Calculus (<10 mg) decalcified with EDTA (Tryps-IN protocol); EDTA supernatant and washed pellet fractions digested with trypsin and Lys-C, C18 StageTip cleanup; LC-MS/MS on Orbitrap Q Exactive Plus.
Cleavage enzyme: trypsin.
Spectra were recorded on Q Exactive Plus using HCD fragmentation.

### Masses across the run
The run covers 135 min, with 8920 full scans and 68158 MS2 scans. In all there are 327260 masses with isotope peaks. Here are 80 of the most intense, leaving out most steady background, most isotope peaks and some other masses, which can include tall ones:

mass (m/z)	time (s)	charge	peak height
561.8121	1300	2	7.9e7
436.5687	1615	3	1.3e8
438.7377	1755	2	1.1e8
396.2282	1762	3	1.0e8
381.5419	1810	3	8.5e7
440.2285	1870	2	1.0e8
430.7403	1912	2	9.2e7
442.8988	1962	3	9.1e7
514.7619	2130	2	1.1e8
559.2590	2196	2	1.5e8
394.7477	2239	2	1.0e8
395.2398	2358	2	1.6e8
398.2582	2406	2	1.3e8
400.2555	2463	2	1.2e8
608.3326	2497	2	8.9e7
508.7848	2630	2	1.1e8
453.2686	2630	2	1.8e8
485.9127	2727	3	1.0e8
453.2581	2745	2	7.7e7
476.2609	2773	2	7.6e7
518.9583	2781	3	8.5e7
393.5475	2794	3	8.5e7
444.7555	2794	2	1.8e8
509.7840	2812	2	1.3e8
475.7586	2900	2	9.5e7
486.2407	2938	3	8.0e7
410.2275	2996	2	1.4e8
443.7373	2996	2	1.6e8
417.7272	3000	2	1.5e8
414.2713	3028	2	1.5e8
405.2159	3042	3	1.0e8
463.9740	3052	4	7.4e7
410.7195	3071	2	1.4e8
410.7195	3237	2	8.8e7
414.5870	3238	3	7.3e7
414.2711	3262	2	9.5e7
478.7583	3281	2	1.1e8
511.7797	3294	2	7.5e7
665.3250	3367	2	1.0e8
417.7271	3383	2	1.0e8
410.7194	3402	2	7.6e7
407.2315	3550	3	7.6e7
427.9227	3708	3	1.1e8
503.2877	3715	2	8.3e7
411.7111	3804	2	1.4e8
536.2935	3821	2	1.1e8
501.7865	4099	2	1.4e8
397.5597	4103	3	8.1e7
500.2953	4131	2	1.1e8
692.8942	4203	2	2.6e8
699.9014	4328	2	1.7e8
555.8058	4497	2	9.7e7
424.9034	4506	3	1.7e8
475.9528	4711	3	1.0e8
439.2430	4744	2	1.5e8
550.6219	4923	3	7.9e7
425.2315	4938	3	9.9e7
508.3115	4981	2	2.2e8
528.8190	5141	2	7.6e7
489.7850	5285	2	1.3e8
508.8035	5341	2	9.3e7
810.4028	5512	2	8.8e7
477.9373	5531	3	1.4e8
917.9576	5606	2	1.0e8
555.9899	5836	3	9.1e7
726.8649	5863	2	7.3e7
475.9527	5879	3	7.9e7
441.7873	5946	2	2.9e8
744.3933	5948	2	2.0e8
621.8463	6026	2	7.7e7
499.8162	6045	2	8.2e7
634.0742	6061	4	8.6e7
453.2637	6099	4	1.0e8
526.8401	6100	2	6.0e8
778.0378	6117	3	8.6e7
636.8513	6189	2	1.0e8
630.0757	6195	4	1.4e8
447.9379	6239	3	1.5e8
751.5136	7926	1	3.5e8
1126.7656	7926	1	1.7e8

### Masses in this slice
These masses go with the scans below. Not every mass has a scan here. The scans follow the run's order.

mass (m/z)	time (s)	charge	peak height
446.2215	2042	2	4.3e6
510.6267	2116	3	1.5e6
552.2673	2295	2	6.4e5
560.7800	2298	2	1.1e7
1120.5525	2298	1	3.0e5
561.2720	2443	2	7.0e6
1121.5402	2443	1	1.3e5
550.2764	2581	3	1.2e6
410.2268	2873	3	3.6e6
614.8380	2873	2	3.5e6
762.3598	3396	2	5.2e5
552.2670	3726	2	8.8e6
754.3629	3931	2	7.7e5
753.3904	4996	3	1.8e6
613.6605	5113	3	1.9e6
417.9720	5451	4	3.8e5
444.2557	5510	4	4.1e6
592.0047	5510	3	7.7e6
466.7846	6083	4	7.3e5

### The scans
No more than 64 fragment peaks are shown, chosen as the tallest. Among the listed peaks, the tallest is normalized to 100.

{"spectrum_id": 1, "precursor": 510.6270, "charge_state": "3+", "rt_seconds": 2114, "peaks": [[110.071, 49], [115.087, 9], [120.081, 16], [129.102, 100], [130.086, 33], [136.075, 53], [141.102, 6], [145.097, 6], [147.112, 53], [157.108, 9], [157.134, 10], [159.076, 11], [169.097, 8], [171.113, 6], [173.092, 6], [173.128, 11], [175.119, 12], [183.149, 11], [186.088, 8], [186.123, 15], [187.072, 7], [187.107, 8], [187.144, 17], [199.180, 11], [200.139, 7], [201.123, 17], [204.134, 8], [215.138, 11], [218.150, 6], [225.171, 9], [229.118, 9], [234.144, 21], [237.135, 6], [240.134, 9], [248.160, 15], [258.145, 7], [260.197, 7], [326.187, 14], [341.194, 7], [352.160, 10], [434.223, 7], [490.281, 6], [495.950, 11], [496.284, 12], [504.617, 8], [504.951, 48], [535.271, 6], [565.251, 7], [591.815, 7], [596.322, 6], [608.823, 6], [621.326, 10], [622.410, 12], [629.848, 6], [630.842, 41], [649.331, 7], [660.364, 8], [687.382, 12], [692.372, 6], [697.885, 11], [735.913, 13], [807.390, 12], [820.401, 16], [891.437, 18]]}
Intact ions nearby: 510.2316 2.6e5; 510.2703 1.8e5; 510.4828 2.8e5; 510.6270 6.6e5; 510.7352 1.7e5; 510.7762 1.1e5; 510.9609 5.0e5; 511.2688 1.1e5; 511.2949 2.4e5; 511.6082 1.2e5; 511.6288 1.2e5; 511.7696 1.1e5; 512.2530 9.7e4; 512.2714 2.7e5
Peptide call: unknown

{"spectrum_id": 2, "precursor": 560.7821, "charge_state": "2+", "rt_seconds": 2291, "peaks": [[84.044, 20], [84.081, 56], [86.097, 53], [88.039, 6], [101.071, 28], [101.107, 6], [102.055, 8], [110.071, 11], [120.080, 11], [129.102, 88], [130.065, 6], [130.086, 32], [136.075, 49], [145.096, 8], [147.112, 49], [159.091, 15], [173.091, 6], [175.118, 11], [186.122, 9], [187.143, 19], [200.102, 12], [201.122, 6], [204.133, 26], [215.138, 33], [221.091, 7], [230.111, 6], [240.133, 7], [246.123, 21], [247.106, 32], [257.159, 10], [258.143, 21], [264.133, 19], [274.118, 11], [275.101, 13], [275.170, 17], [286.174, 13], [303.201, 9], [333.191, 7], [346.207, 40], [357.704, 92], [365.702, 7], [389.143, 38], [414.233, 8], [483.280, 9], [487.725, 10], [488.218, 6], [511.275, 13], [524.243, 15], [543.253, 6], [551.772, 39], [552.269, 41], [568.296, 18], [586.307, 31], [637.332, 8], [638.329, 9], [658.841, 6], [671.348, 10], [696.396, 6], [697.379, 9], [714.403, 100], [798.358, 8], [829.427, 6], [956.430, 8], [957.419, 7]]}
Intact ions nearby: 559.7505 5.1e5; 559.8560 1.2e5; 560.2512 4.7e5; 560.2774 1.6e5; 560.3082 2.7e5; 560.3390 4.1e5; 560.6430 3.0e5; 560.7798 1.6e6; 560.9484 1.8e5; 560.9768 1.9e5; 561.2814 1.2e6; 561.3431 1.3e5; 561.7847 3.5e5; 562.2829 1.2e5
Peptide call: QYDPRAWGK
Assignment confidence: strong, 90%
Marked peaks: 147.112 -> y1; 204.133 -> y2; 714.403 -> y6; 357.704 -> y6^2; 829.427 -> y7; 487.725 -> b8^2; 129.102 -> y1-18; 130.086 -> y1-17; 186.122 -> y2-18; 697.379 -> y6-17; 274.118 -> b2-18; 275.101 -> b2-17; 389.143 -> b3-18; 956.430 -> b8-18; 957.419 -> b8-17; 101.071 -> a1; 264.133 -> a2; 551.772 -> prec-18^2; 552.269 -> prec-17^2; 511.275 -> int. PRAW; 568.296 -> int. PRAWG; 84.044 -> imm Q-17; 84.081 -> imm K-17; 88.039 -> imm D; 101.107 -> imm K; 136.075 -> imm Y; 159.091 -> imm W

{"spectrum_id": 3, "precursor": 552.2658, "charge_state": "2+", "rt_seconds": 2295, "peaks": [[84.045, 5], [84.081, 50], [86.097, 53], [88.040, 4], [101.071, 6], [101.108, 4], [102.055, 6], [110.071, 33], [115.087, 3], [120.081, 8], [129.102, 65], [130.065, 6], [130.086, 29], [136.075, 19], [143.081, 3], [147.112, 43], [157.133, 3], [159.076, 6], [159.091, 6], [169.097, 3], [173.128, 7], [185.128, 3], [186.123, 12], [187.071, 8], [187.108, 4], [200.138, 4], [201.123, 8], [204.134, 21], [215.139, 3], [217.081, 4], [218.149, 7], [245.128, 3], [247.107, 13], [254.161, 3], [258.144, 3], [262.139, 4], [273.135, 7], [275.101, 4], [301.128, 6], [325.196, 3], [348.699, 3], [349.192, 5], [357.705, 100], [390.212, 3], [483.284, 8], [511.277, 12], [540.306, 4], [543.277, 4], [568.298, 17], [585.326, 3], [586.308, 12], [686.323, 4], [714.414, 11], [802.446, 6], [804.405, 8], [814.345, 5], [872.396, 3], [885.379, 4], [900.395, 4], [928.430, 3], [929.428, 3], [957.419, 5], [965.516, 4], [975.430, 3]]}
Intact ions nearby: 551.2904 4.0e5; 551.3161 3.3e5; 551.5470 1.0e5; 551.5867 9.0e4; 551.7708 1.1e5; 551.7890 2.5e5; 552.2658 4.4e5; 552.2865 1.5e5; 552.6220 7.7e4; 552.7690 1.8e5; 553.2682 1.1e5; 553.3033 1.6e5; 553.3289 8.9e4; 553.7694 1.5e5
Compared with scan 2, this peptide measures about 17.03 Da lighter. Shared peaks include scan 2's y1, y2 and y6^2.
Peptide call: [Gln->pyro-Glu]-QYDPRAWGK
Assignment confidence: strong, 95%
Marked peaks: 147.112 -> y1; 204.134 -> y2; 390.212 -> y3; 357.705 -> y6^2; 275.101 -> b2; 900.395 -> b7; 957.419 -> b8; 129.102 -> y1-18; 130.086 -> y1-17; 186.123 -> y2-18; 187.108 -> y2-17; 349.192 -> y6-17^2; 84.045 -> a1; 247.107 -> a2; 929.428 -> a8; 325.196 -> int. PRA; 511.277 -> int. PRAW; 568.298 -> int. PRAWG; 84.081 -> imm K-17; 88.040 -> imm D; 101.071 -> imm Q; 101.108 -> imm K; 136.075 -> imm Y; 159.091 -> imm W

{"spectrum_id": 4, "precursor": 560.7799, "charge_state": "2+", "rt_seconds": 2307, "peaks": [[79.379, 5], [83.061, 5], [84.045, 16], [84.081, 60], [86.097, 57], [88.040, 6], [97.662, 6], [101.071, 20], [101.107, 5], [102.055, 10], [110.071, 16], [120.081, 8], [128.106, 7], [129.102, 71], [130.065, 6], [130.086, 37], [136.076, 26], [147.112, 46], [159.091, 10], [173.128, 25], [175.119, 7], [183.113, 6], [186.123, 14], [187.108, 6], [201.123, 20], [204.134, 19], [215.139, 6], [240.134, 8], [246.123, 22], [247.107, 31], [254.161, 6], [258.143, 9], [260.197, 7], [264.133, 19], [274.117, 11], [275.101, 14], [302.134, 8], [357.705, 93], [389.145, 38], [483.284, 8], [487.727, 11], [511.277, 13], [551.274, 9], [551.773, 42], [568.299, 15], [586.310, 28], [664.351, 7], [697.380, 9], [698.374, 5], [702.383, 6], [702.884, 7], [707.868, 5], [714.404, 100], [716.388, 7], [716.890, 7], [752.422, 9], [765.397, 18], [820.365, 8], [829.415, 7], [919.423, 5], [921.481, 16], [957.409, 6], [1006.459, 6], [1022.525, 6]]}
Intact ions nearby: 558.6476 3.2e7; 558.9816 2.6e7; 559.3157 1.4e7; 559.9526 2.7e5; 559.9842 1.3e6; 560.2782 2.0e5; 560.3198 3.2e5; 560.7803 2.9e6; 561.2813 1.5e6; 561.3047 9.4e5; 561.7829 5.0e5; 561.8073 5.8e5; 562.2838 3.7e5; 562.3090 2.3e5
Same precursor as scan 2 and at about the same time. Recurring here: that scan's b8^2, y1, y2, y6 and y6^2.
Peptide call: QYDPRAWGK
Assignment confidence: very strong, 99%
Marked peaks: 147.112 -> y1; 204.134 -> y2; 714.404 -> y6; 357.705 -> y6^2; 487.727 -> b8^2; 129.102 -> y1-18; 130.086 -> y1-17; 186.123 -> y2-18; 187.108 -> y2-17; 697.380 -> y6-17; 274.117 -> b2-18; 275.101 -> b2-17; 389.145 -> b3-18; 101.071 -> a1; 264.133 -> a2; 551.773 -> prec-18^2; 254.161 -> int. PR; 511.277 -> int. PRAW; 568.299 -> int. PRAWG; 84.045 -> imm Q-17; 84.081 -> imm K-17; 88.040 -> imm D; 101.107 -> imm K; 136.076 -> imm Y; 159.091 -> imm W

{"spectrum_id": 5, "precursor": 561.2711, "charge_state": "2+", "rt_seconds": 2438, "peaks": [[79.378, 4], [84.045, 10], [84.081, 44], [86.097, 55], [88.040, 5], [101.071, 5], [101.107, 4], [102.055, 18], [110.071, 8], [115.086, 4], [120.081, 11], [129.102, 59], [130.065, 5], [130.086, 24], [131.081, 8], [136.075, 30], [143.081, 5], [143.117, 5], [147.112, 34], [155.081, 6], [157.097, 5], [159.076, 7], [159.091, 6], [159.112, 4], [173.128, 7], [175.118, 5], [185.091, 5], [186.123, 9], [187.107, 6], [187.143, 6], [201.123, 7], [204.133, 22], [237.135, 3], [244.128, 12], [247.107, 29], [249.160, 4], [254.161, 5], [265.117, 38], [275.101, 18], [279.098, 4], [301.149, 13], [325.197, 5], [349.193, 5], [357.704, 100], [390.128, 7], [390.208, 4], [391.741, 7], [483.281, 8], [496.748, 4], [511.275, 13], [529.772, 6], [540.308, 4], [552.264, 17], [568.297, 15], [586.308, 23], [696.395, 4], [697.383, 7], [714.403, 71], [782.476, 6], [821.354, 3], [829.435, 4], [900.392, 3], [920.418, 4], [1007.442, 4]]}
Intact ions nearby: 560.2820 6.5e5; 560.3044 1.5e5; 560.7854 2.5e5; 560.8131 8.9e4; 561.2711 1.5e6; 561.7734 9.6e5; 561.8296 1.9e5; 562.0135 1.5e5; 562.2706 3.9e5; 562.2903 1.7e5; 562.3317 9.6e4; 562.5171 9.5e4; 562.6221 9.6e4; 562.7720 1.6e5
Against scan 2, the neutral mass is about 0.98 Da heavier. The peaks in common include scan 2's y1, y2, y6, y6^2 and y7.
Peptide call: Q[Deamidated]YDPRAWGK
Assignment confidence: very strong, 99%
Marked peaks: 147.112 -> y1; 204.133 -> y2; 390.208 -> y3; 714.403 -> y6; 357.704 -> y6^2; 829.435 -> y7; 496.748 -> y8^2; 129.102 -> y1-18; 130.086 -> y1-17; 186.123 -> y2-18; 187.107 -> y2-17; 697.383 -> y6-17; 349.193 -> y6-17^2; 275.101 -> b2-18; 390.128 -> b3-18; 900.392 -> b7-18; 102.055 -> a1; 265.117 -> a2; 552.264 -> prec-18^2; 254.161 -> int. PR; 279.098 -> int. YD; 325.197 -> int. PRA; 511.275 -> int. PRAW; 568.297 -> int. PRAWG; 84.081 -> imm K-17; 88.040 -> imm D; 101.107 -> imm K; 136.075 -> imm Y; 159.091 -> imm W

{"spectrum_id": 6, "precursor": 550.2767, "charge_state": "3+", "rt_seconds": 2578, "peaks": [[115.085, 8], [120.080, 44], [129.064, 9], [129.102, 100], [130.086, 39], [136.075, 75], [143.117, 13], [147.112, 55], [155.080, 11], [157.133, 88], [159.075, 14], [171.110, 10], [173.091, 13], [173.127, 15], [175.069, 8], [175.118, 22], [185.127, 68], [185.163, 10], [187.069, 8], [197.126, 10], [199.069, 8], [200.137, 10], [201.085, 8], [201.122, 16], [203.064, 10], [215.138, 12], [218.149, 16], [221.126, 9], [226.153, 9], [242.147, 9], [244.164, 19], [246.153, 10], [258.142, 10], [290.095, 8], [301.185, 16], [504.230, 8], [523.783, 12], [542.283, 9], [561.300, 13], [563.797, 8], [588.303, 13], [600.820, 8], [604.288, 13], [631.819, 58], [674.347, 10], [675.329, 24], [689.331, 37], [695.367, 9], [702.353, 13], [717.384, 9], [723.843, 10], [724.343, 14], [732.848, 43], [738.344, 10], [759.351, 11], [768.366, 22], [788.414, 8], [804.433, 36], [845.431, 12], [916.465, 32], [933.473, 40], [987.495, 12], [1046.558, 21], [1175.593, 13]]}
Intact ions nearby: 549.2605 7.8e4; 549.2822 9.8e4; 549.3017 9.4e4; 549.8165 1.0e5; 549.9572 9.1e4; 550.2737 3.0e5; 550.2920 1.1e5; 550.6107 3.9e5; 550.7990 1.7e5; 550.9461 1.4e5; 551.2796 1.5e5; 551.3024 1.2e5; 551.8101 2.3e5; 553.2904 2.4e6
Peptide call: IASN[Deamidated]SELESRPYGPK
Assignment confidence: very strong, 99%
Marked peaks: 147.112 -> y1; 244.164 -> y2; 301.185 -> y3; 561.300 -> y5; 804.433 -> y7; 933.473 -> y8; 1046.558 -> y9; 523.783 -> y9^2; 1175.593 -> y10; 588.303 -> y10^2; 631.819 -> y11^2; 689.331 -> y12^2; 732.848 -> y13^2; 768.366 -> y14^2; 185.127 -> b2; 129.102 -> y1-18; 130.086 -> y1-17; 226.153 -> y2-18; 723.843 -> y13-18^2; 157.133 -> a2; 155.080 -> int. GP; 159.075 -> int. AS; 175.069 -> int. SN[Deamidated]-28; 203.064 -> int. SN[Deamidated]; 290.095 -> int. SN[Deamidated]S; 136.075 -> imm Y; 724.343 -> y13-18^2 iso1

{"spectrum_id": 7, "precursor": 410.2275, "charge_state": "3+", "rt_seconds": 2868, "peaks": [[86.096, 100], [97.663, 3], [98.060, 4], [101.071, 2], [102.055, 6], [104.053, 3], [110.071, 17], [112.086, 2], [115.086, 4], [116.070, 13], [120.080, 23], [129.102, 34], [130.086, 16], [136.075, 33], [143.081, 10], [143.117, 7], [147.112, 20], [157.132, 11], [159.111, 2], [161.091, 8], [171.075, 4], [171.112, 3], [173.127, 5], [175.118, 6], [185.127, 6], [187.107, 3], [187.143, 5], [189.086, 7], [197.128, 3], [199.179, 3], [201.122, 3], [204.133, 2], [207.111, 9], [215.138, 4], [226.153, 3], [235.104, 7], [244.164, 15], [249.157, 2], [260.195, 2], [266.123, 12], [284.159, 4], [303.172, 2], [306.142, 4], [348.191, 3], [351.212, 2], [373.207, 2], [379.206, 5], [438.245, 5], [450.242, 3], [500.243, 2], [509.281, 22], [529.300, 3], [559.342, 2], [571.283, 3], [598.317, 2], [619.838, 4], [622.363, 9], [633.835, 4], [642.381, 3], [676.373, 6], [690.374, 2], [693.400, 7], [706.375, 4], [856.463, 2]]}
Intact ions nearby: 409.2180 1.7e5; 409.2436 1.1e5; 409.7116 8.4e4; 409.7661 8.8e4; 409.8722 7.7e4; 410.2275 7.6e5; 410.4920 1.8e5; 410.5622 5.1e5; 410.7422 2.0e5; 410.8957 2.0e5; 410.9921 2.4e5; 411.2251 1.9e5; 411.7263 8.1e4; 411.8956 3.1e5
Peptide call: STLAYAIAGHPK
Assignment confidence: very strong, 99%
Marked peaks: 147.112 -> y1; 244.164 -> y2; 438.245 -> y4; 509.281 -> y5; 622.363 -> y6; 693.400 -> y7; 856.463 -> y8; 189.086 -> b2; 373.207 -> b4; 129.102 -> y1-18; 130.086 -> y1-17; 226.153 -> y2-18; 303.172 -> y6-17^2; 676.373 -> y7-17; 171.075 -> b2-18; 284.159 -> b3-18; 161.091 -> a2; 157.132 -> int. LA-28; 185.127 -> int. LA; 187.143 -> int. TL-28; 197.128 -> int. TL-18; 207.111 -> int. AY-28; 215.138 -> int. TL; 235.104 -> int. AY; 266.123 -> int. AGH; 306.142 -> int. AYA; 348.191 -> int. LAY; 379.206 -> int. IAGH; 86.096 -> imm L/I; 110.071 -> imm H; 136.075 -> imm Y

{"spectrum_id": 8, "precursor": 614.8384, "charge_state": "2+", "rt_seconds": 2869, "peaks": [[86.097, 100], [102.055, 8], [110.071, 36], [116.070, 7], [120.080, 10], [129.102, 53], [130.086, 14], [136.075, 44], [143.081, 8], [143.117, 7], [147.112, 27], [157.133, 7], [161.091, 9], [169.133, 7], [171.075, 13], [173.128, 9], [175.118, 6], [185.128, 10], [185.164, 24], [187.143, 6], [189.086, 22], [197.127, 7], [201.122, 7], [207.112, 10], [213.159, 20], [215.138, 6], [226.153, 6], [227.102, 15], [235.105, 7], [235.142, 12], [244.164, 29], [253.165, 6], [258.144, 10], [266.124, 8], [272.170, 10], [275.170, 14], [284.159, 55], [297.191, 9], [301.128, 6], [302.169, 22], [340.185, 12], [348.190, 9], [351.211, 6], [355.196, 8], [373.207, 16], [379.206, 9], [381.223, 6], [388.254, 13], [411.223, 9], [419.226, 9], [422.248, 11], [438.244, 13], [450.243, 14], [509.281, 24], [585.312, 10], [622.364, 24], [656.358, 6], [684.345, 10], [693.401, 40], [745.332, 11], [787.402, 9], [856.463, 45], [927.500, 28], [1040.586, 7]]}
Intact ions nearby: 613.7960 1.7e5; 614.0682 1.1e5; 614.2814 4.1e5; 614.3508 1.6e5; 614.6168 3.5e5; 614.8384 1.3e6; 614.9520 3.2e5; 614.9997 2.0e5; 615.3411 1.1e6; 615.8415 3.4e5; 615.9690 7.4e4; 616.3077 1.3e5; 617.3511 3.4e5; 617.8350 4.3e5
The same neutral mass as scan 7, in a different charge state and at about the same time. The peaks in common include that scan's b4, y1, y2, y4, y5, y6, y7 and y8.
Peptide call: STLAYAIAGHPK
Assignment confidence: very strong, 99%
Marked peaks: 147.112 -> y1; 244.164 -> y2; 381.223 -> y3; 438.244 -> y4; 509.281 -> y5; 622.364 -> y6; 693.401 -> y7; 856.463 -> y8; 927.500 -> y9; 1040.586 -> y10; 189.086 -> b2; 302.169 -> b3; 373.207 -> b4; 129.102 -> y1-18; 130.086 -> y1-17; 226.153 -> y2-18; 171.075 -> b2-18; 284.159 -> b3-18; 355.196 -> b4-18; 161.091 -> a2; 157.133 -> int. LA-28; 185.128 -> int. LA; 187.143 -> int. TL-28; 197.127 -> int. TL-18; 207.112 -> int. AY-28; 215.138 -> int. TL; 235.105 -> int. AY; 266.124 -> int. AGH; 348.190 -> int. LAY; 379.206 -> int. IAGH; 419.226 -> int. LAYA; 86.097 -> imm L/I; 110.071 -> imm H; 136.075 -> imm Y

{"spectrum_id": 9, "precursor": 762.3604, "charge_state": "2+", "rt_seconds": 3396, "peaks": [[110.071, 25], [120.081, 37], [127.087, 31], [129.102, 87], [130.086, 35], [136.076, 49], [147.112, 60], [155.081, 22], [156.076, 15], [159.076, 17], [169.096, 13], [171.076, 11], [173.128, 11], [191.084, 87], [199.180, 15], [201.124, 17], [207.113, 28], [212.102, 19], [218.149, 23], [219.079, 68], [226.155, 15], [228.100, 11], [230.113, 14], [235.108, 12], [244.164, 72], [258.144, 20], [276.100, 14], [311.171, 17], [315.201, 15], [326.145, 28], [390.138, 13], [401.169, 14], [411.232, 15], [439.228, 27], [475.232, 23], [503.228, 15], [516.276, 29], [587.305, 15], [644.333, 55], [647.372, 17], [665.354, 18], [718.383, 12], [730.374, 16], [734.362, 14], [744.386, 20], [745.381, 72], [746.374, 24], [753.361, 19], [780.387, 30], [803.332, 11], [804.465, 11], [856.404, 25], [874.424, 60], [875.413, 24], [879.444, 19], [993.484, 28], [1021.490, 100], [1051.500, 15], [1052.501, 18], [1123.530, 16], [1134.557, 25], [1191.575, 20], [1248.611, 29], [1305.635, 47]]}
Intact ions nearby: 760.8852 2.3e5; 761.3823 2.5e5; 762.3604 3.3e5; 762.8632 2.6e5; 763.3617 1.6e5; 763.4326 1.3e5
Peptide call: M[Oxidation]AGGGLFETGAGGSAPK
Assignment confidence: very strong, 99%
Marked peaks: 147.112 -> y1; 244.164 -> y2; 315.201 -> y3; 516.276 -> y6; 587.305 -> y7; 644.333 -> y8; 745.381 -> y9; 874.424 -> y10; 1021.490 -> y11; 1248.611 -> y14; 1305.635 -> y15; 219.079 -> b2; 276.100 -> b3; 390.138 -> b5; 503.228 -> b6; 129.102 -> y1-18; 130.086 -> y1-17; 226.155 -> y2-18; 856.404 -> y10-18; 155.081 -> b2-64; 212.102 -> b3-64; 326.145 -> b5-64; 439.228 -> b6-64; 191.084 -> a2; 475.232 -> a6; 753.361 -> prec-18^2; 159.076 -> int. TG; 169.096 -> int. AP; 230.113 -> int. TGA; 120.081 -> imm F

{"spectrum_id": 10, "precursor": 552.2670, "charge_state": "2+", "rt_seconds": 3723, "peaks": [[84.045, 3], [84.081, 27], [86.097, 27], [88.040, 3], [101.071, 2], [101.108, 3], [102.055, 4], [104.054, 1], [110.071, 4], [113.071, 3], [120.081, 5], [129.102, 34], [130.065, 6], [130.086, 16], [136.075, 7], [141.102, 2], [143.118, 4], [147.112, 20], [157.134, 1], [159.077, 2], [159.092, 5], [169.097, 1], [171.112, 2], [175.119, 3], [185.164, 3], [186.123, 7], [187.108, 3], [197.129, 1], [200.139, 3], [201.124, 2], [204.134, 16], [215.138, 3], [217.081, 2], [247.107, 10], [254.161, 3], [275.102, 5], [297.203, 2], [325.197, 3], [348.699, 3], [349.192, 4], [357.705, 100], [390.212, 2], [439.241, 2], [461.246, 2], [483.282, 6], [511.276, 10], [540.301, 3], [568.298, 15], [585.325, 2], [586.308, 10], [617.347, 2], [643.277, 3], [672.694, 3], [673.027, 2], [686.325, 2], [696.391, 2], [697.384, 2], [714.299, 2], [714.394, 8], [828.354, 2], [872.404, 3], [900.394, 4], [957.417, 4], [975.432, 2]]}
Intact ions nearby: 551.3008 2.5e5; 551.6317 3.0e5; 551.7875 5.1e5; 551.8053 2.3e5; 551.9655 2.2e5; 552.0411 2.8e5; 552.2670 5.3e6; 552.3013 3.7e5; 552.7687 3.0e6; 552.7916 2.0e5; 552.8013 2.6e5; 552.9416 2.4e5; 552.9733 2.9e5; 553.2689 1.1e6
Same precursor as scan 3, but 24 min later. Recurring here: scan 3's b2, b7, b8, y1, y2, y3 and y6^2.
Peptide call: [Gln->pyro-Glu]-QYDPRAWGK
Assignment confidence: very strong, 99%
Marked peaks: 147.112 -> y1; 204.134 -> y2; 390.212 -> y3; 461.246 -> y4; 617.347 -> y5; 714.394 -> y6; 357.705 -> y6^2; 275.102 -> b2; 643.277 -> b5; 900.394 -> b7; 957.417 -> b8; 129.102 -> y1-18; 130.086 -> y1-17; 186.123 -> y2-18; 187.108 -> y2-17; 697.384 -> y6-17; 349.192 -> y6-17^2; 84.045 -> a1; 247.107 -> a2; 872.404 -> a7; 254.161 -> int. PR; 325.197 -> int. PRA; 511.276 -> int. PRAW; 568.298 -> int. PRAWG; 84.081 -> imm K-17; 88.040 -> imm D; 101.071 -> imm Q; 101.108 -> imm K; 136.075 -> imm Y; 159.092 -> imm W

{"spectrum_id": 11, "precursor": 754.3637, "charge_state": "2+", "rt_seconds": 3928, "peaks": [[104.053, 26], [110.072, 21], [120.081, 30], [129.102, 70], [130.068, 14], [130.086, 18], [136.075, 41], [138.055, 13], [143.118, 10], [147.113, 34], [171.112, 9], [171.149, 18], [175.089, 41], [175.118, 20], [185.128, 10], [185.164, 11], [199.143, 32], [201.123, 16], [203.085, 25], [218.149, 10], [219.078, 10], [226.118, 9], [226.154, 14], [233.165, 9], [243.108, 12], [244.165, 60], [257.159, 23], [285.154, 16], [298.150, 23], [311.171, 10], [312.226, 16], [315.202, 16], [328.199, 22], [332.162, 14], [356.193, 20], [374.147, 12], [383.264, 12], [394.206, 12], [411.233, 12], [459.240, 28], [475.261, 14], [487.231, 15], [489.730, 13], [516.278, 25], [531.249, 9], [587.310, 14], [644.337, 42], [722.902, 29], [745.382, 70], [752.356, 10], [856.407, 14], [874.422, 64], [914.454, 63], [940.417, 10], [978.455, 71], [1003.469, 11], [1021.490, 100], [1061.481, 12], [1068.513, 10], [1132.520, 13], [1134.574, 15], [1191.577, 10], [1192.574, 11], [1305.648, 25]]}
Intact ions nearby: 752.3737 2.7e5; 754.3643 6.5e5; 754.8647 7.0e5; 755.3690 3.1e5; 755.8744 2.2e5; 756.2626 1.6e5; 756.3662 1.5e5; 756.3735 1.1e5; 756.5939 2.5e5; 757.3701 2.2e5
Against scan 9, the neutral mass is about 15.99 Da lighter. Shared peaks include that scan's y3, y6, y7, y8, y9, y10, y11 and y15. Shifted by that mass: scan 9's b2 to 203.085, b5 to 374.147, b6 to 487.231.
Peptide call: MAGGGLFETGAGGSAPK
Assignment confidence: very strong, 99%
Marked peaks: 147.113 -> y1; 244.165 -> y2; 315.202 -> y3; 516.278 -> y6; 587.310 -> y7; 644.337 -> y8; 745.382 -> y9; 874.422 -> y10; 1021.490 -> y11; 1134.574 -> y12; 1305.648 -> y15; 203.085 -> b2; 374.147 -> b5; 487.231 -> b6; 129.102 -> y1-18; 130.086 -> y1-17; 226.154 -> y2-18; 856.407 -> y10-18; 1003.469 -> y11-18; 175.089 -> a2; 459.240 -> a6; 143.118 -> int. GL-28; 171.112 -> int. GL; 243.108 -> int. AGGG; 285.154 -> int. GGGL; 104.053 -> imm M; 120.081 -> imm F

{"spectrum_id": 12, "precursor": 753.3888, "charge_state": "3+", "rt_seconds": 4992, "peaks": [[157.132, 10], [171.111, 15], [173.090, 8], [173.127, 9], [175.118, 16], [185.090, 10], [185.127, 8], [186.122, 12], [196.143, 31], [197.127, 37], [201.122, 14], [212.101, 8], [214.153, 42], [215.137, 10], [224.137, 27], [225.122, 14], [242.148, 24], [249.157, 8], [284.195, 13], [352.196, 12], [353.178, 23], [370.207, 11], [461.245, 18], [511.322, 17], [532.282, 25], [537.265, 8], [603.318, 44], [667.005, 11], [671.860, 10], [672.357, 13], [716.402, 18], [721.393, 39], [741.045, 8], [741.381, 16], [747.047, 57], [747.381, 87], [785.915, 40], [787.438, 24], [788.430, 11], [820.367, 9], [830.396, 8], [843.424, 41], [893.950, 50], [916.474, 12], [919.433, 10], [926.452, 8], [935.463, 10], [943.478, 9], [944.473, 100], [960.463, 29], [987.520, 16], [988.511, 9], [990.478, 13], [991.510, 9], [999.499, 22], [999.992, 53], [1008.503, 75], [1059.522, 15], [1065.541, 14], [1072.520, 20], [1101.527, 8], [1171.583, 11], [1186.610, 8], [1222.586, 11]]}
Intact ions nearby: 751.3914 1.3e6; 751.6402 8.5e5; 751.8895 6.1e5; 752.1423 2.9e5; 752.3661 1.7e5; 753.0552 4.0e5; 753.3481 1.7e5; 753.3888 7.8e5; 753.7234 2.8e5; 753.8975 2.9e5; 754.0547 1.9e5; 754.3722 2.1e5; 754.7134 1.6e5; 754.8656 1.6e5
Peptide call: QLQTTDEVRAQAEAIAAGTGAR selected as M+1
Assignment confidence: very strong, 99%
Marked peaks: 175.118 -> y1; 461.245 -> y5; 532.282 -> y6; 603.318 -> y7; 716.402 -> y8; 787.438 -> y9; 916.474 -> y10; 987.520 -> y11; 1186.610 -> y13; 671.860 -> y14^2; 721.393 -> y15^2; 785.915 -> y16^2; 843.424 -> y17^2; 893.950 -> y18^2; 944.473 -> y19^2; 1008.503 -> y20^2; 242.148 -> b2; 370.207 -> b3; 935.463 -> y19-18^2; 999.499 -> y20-18^2; 999.992 -> y20-17^2; 224.137 -> b2-18; 225.122 -> b2-17; 352.196 -> b3-18; 353.178 -> b3-17; 214.153 -> a2; 747.047 -> prec-18^3; 747.381 -> prec-17^3; 157.132 -> int. AI-28; 185.127 -> int. AI; 672.357 -> y14^2 iso1

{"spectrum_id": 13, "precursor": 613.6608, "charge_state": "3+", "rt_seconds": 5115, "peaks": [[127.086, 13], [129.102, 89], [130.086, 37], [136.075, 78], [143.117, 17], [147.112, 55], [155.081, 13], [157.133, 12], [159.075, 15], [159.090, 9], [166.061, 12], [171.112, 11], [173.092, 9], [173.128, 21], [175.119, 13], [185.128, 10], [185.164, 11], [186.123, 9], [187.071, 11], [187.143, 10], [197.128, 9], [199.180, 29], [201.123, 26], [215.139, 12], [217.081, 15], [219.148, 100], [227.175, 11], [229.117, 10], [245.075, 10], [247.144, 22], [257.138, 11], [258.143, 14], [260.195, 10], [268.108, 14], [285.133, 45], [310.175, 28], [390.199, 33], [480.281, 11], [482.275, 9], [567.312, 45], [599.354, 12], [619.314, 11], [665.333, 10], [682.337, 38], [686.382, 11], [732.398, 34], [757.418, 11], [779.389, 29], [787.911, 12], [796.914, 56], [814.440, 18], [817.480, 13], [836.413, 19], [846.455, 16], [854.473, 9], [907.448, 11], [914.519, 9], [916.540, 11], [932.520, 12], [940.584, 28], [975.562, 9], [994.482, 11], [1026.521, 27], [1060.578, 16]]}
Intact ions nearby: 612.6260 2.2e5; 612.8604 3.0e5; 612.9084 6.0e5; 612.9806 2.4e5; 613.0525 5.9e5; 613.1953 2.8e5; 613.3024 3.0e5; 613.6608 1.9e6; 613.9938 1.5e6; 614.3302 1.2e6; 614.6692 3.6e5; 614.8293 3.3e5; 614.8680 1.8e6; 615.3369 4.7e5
Peptide call: FVESRLLSAGPN[Deamidated]SGLYK
Assignment confidence: very strong, 99%
Marked peaks: 147.112 -> y1; 310.175 -> y2; 480.281 -> y4; 567.312 -> y5; 682.337 -> y6; 779.389 -> y7; 390.199 -> y7^2; 836.413 -> y8; 907.448 -> y9; 994.482 -> y10; 796.914 -> y15^2; 846.455 -> y16^2; 247.144 -> b2; 619.314 -> b5; 732.398 -> b6; 932.520 -> b8; 1060.578 -> b10; 129.102 -> y1-18; 130.086 -> y1-17; 787.911 -> y15-18^2; 219.148 -> a2; 127.086 -> int. GP-28; 143.117 -> int. GL-28; 155.081 -> int. GP; 159.075 -> int. SA; 171.112 -> int. GL; 173.128 -> int. LS-28; 199.180 -> int. LL-28; 201.123 -> int. LS; 217.081 -> int. ES; 227.175 -> int. LL; 229.117 -> int. VE; 258.143 -> int. SGL; 136.075 -> imm Y

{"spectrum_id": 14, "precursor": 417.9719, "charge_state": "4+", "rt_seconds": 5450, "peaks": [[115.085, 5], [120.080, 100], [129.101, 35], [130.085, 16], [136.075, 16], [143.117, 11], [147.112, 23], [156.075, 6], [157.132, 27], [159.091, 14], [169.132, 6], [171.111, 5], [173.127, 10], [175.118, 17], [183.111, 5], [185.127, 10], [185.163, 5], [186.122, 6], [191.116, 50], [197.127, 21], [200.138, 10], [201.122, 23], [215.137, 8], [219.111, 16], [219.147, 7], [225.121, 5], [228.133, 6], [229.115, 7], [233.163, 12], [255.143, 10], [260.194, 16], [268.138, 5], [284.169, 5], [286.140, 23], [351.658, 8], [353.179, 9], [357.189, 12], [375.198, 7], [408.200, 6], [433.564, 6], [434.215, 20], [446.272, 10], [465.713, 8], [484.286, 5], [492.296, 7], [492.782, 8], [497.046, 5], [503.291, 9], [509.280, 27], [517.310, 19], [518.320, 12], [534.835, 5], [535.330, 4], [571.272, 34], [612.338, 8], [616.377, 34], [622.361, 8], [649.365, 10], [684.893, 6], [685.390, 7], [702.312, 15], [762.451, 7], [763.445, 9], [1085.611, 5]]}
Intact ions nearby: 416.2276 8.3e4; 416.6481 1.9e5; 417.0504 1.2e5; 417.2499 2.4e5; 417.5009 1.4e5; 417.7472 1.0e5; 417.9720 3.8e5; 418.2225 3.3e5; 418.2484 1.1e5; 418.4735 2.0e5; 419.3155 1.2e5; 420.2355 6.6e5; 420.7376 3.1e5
Peptide call: ELQRIVDLMHQMR
Assignment confidence: very strong, 99%
Marked peaks: 175.118 -> y1; 434.215 -> y3; 571.272 -> y4; 286.140 -> y4^2; 702.312 -> y5; 351.658 -> y5^2; 408.200 -> y6^2; 465.713 -> y7^2; 433.564 -> y10^3; 225.121 -> b2-18; 353.179 -> b3-18; 509.280 -> b4-18; 255.143 -> b4-18^2; 622.361 -> b5-18; 215.137 -> a2; 484.286 -> int. RIVD

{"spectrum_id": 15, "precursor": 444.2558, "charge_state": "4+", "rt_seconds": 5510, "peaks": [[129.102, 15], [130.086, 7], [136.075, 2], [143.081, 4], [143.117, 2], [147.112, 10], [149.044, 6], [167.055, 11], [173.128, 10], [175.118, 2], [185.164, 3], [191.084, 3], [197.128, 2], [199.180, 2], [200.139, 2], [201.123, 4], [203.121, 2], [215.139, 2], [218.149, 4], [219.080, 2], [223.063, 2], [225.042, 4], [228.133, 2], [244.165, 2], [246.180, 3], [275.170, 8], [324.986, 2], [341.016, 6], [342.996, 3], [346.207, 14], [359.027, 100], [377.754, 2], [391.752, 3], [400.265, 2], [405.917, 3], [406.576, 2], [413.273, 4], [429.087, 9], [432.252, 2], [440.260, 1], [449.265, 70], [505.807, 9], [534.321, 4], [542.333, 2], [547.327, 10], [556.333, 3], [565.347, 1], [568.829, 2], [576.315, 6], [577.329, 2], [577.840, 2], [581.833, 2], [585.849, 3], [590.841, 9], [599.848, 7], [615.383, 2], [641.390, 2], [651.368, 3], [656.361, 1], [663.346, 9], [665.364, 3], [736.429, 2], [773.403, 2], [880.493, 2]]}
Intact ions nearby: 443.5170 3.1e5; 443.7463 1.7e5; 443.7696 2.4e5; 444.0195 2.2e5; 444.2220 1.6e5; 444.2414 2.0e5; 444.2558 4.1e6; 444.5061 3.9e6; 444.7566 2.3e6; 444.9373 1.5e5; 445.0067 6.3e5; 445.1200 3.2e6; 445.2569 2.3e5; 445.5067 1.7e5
Peptide call: GRRLVSLDLTSMVAGAK
Assignment confidence: very strong, 99%
Marked peaks: 147.112 -> y1; 218.149 -> y2; 275.170 -> y3; 346.207 -> y4; 576.315 -> y6; 663.346 -> y7; 391.752 -> b7^2; 449.265 -> b8^2; 505.807 -> b9^2; 556.333 -> b10^2; 599.848 -> b11^2; 665.364 -> b12^2; 129.102 -> y1-18; 130.086 -> y1-17; 200.139 -> y2-18; 201.123 -> y2-17; 880.493 -> b8-17; 440.260 -> b8-18^2; 547.327 -> b10-18^2; 590.841 -> b11-18^2; 656.361 -> b12-18^2; 191.084 -> int. SM-28; 197.128 -> int. LT-18; 215.139 -> int. LT; 219.080 -> int. SM; 228.133 -> int. VAG; 413.273 -> int. LVSL

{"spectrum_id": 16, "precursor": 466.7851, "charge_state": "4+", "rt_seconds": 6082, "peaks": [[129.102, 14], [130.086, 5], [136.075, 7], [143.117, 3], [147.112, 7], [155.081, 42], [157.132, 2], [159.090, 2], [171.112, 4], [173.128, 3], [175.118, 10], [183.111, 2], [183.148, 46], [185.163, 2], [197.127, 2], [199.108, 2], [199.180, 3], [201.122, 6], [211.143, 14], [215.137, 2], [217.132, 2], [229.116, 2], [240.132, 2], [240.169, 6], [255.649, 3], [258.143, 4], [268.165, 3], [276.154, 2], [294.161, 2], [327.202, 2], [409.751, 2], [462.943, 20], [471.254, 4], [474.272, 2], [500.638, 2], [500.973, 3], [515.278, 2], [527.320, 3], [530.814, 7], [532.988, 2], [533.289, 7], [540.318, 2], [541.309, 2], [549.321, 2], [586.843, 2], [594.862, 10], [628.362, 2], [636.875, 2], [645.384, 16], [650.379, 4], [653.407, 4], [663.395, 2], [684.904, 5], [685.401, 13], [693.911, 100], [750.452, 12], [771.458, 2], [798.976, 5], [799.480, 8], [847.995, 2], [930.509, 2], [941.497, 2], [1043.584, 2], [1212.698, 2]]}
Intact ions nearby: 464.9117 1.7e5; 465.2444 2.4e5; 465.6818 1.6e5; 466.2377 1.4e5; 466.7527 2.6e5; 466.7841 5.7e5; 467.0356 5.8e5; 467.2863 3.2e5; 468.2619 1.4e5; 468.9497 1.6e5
Peptide call: GPIPLPTKIERFNILR
Assignment confidence: very strong, 99%
Marked peaks: 175.118 -> y1; 409.751 -> y6^2; 474.272 -> y7^2; 530.814 -> y8^2; 594.862 -> y9^2; 645.384 -> y10^2; 693.911 -> y11^2; 462.943 -> y11^3; 750.452 -> y12^2; 500.638 -> y12^3; 798.976 -> y13^2; 532.988 -> y13^3; 155.081 -> b2; 268.165 -> b3; 930.509 -> y7-17; 636.875 -> y10-17^2; 684.904 -> y11-18^2; 685.401 -> y11-17^2; 240.169 -> a3; 171.112 -> int. PT-28; 183.148 -> int. PI-28; 199.108 -> int. PT; 211.143 -> int. PI; 327.202 -> int. PTK; 500.973 -> y12^3 iso1; 799.480 -> y13^2 iso1

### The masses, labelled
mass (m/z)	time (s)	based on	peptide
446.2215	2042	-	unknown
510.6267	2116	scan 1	unknown
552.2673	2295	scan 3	[Gln->pyro-Glu]-QYDPRAWGK
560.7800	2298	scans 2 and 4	QYDPRAWGK
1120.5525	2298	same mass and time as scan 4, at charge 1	QYDPRAWGK
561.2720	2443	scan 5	Q[Deamidated]YDPRAWGK
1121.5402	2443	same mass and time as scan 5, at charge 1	Q[Deamidated]YDPRAWGK
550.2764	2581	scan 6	IASN[Deamidated]SELESRPYGPK
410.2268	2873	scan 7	STLAYAIAGHPK
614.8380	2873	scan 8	STLAYAIAGHPK
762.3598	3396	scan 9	M[Oxidation]AGGGLFETGAGGSAPK
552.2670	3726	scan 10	[Gln->pyro-Glu]-QYDPRAWGK
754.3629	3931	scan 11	MAGGGLFETGAGGSAPK
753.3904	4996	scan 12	QLQTTDEVRAQAEAIAAGTGAR selected as M+1
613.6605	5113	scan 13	FVESRLLSAGPN[Deamidated]SGLYK
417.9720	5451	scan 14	ELQRIVDLMHQMR
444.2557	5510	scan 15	GRRLVSLDLTSMVAGAK
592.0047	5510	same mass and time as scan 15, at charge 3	GRRLVSLDLTSMVAGAK
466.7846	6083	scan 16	GPIPLPTKIERFNILR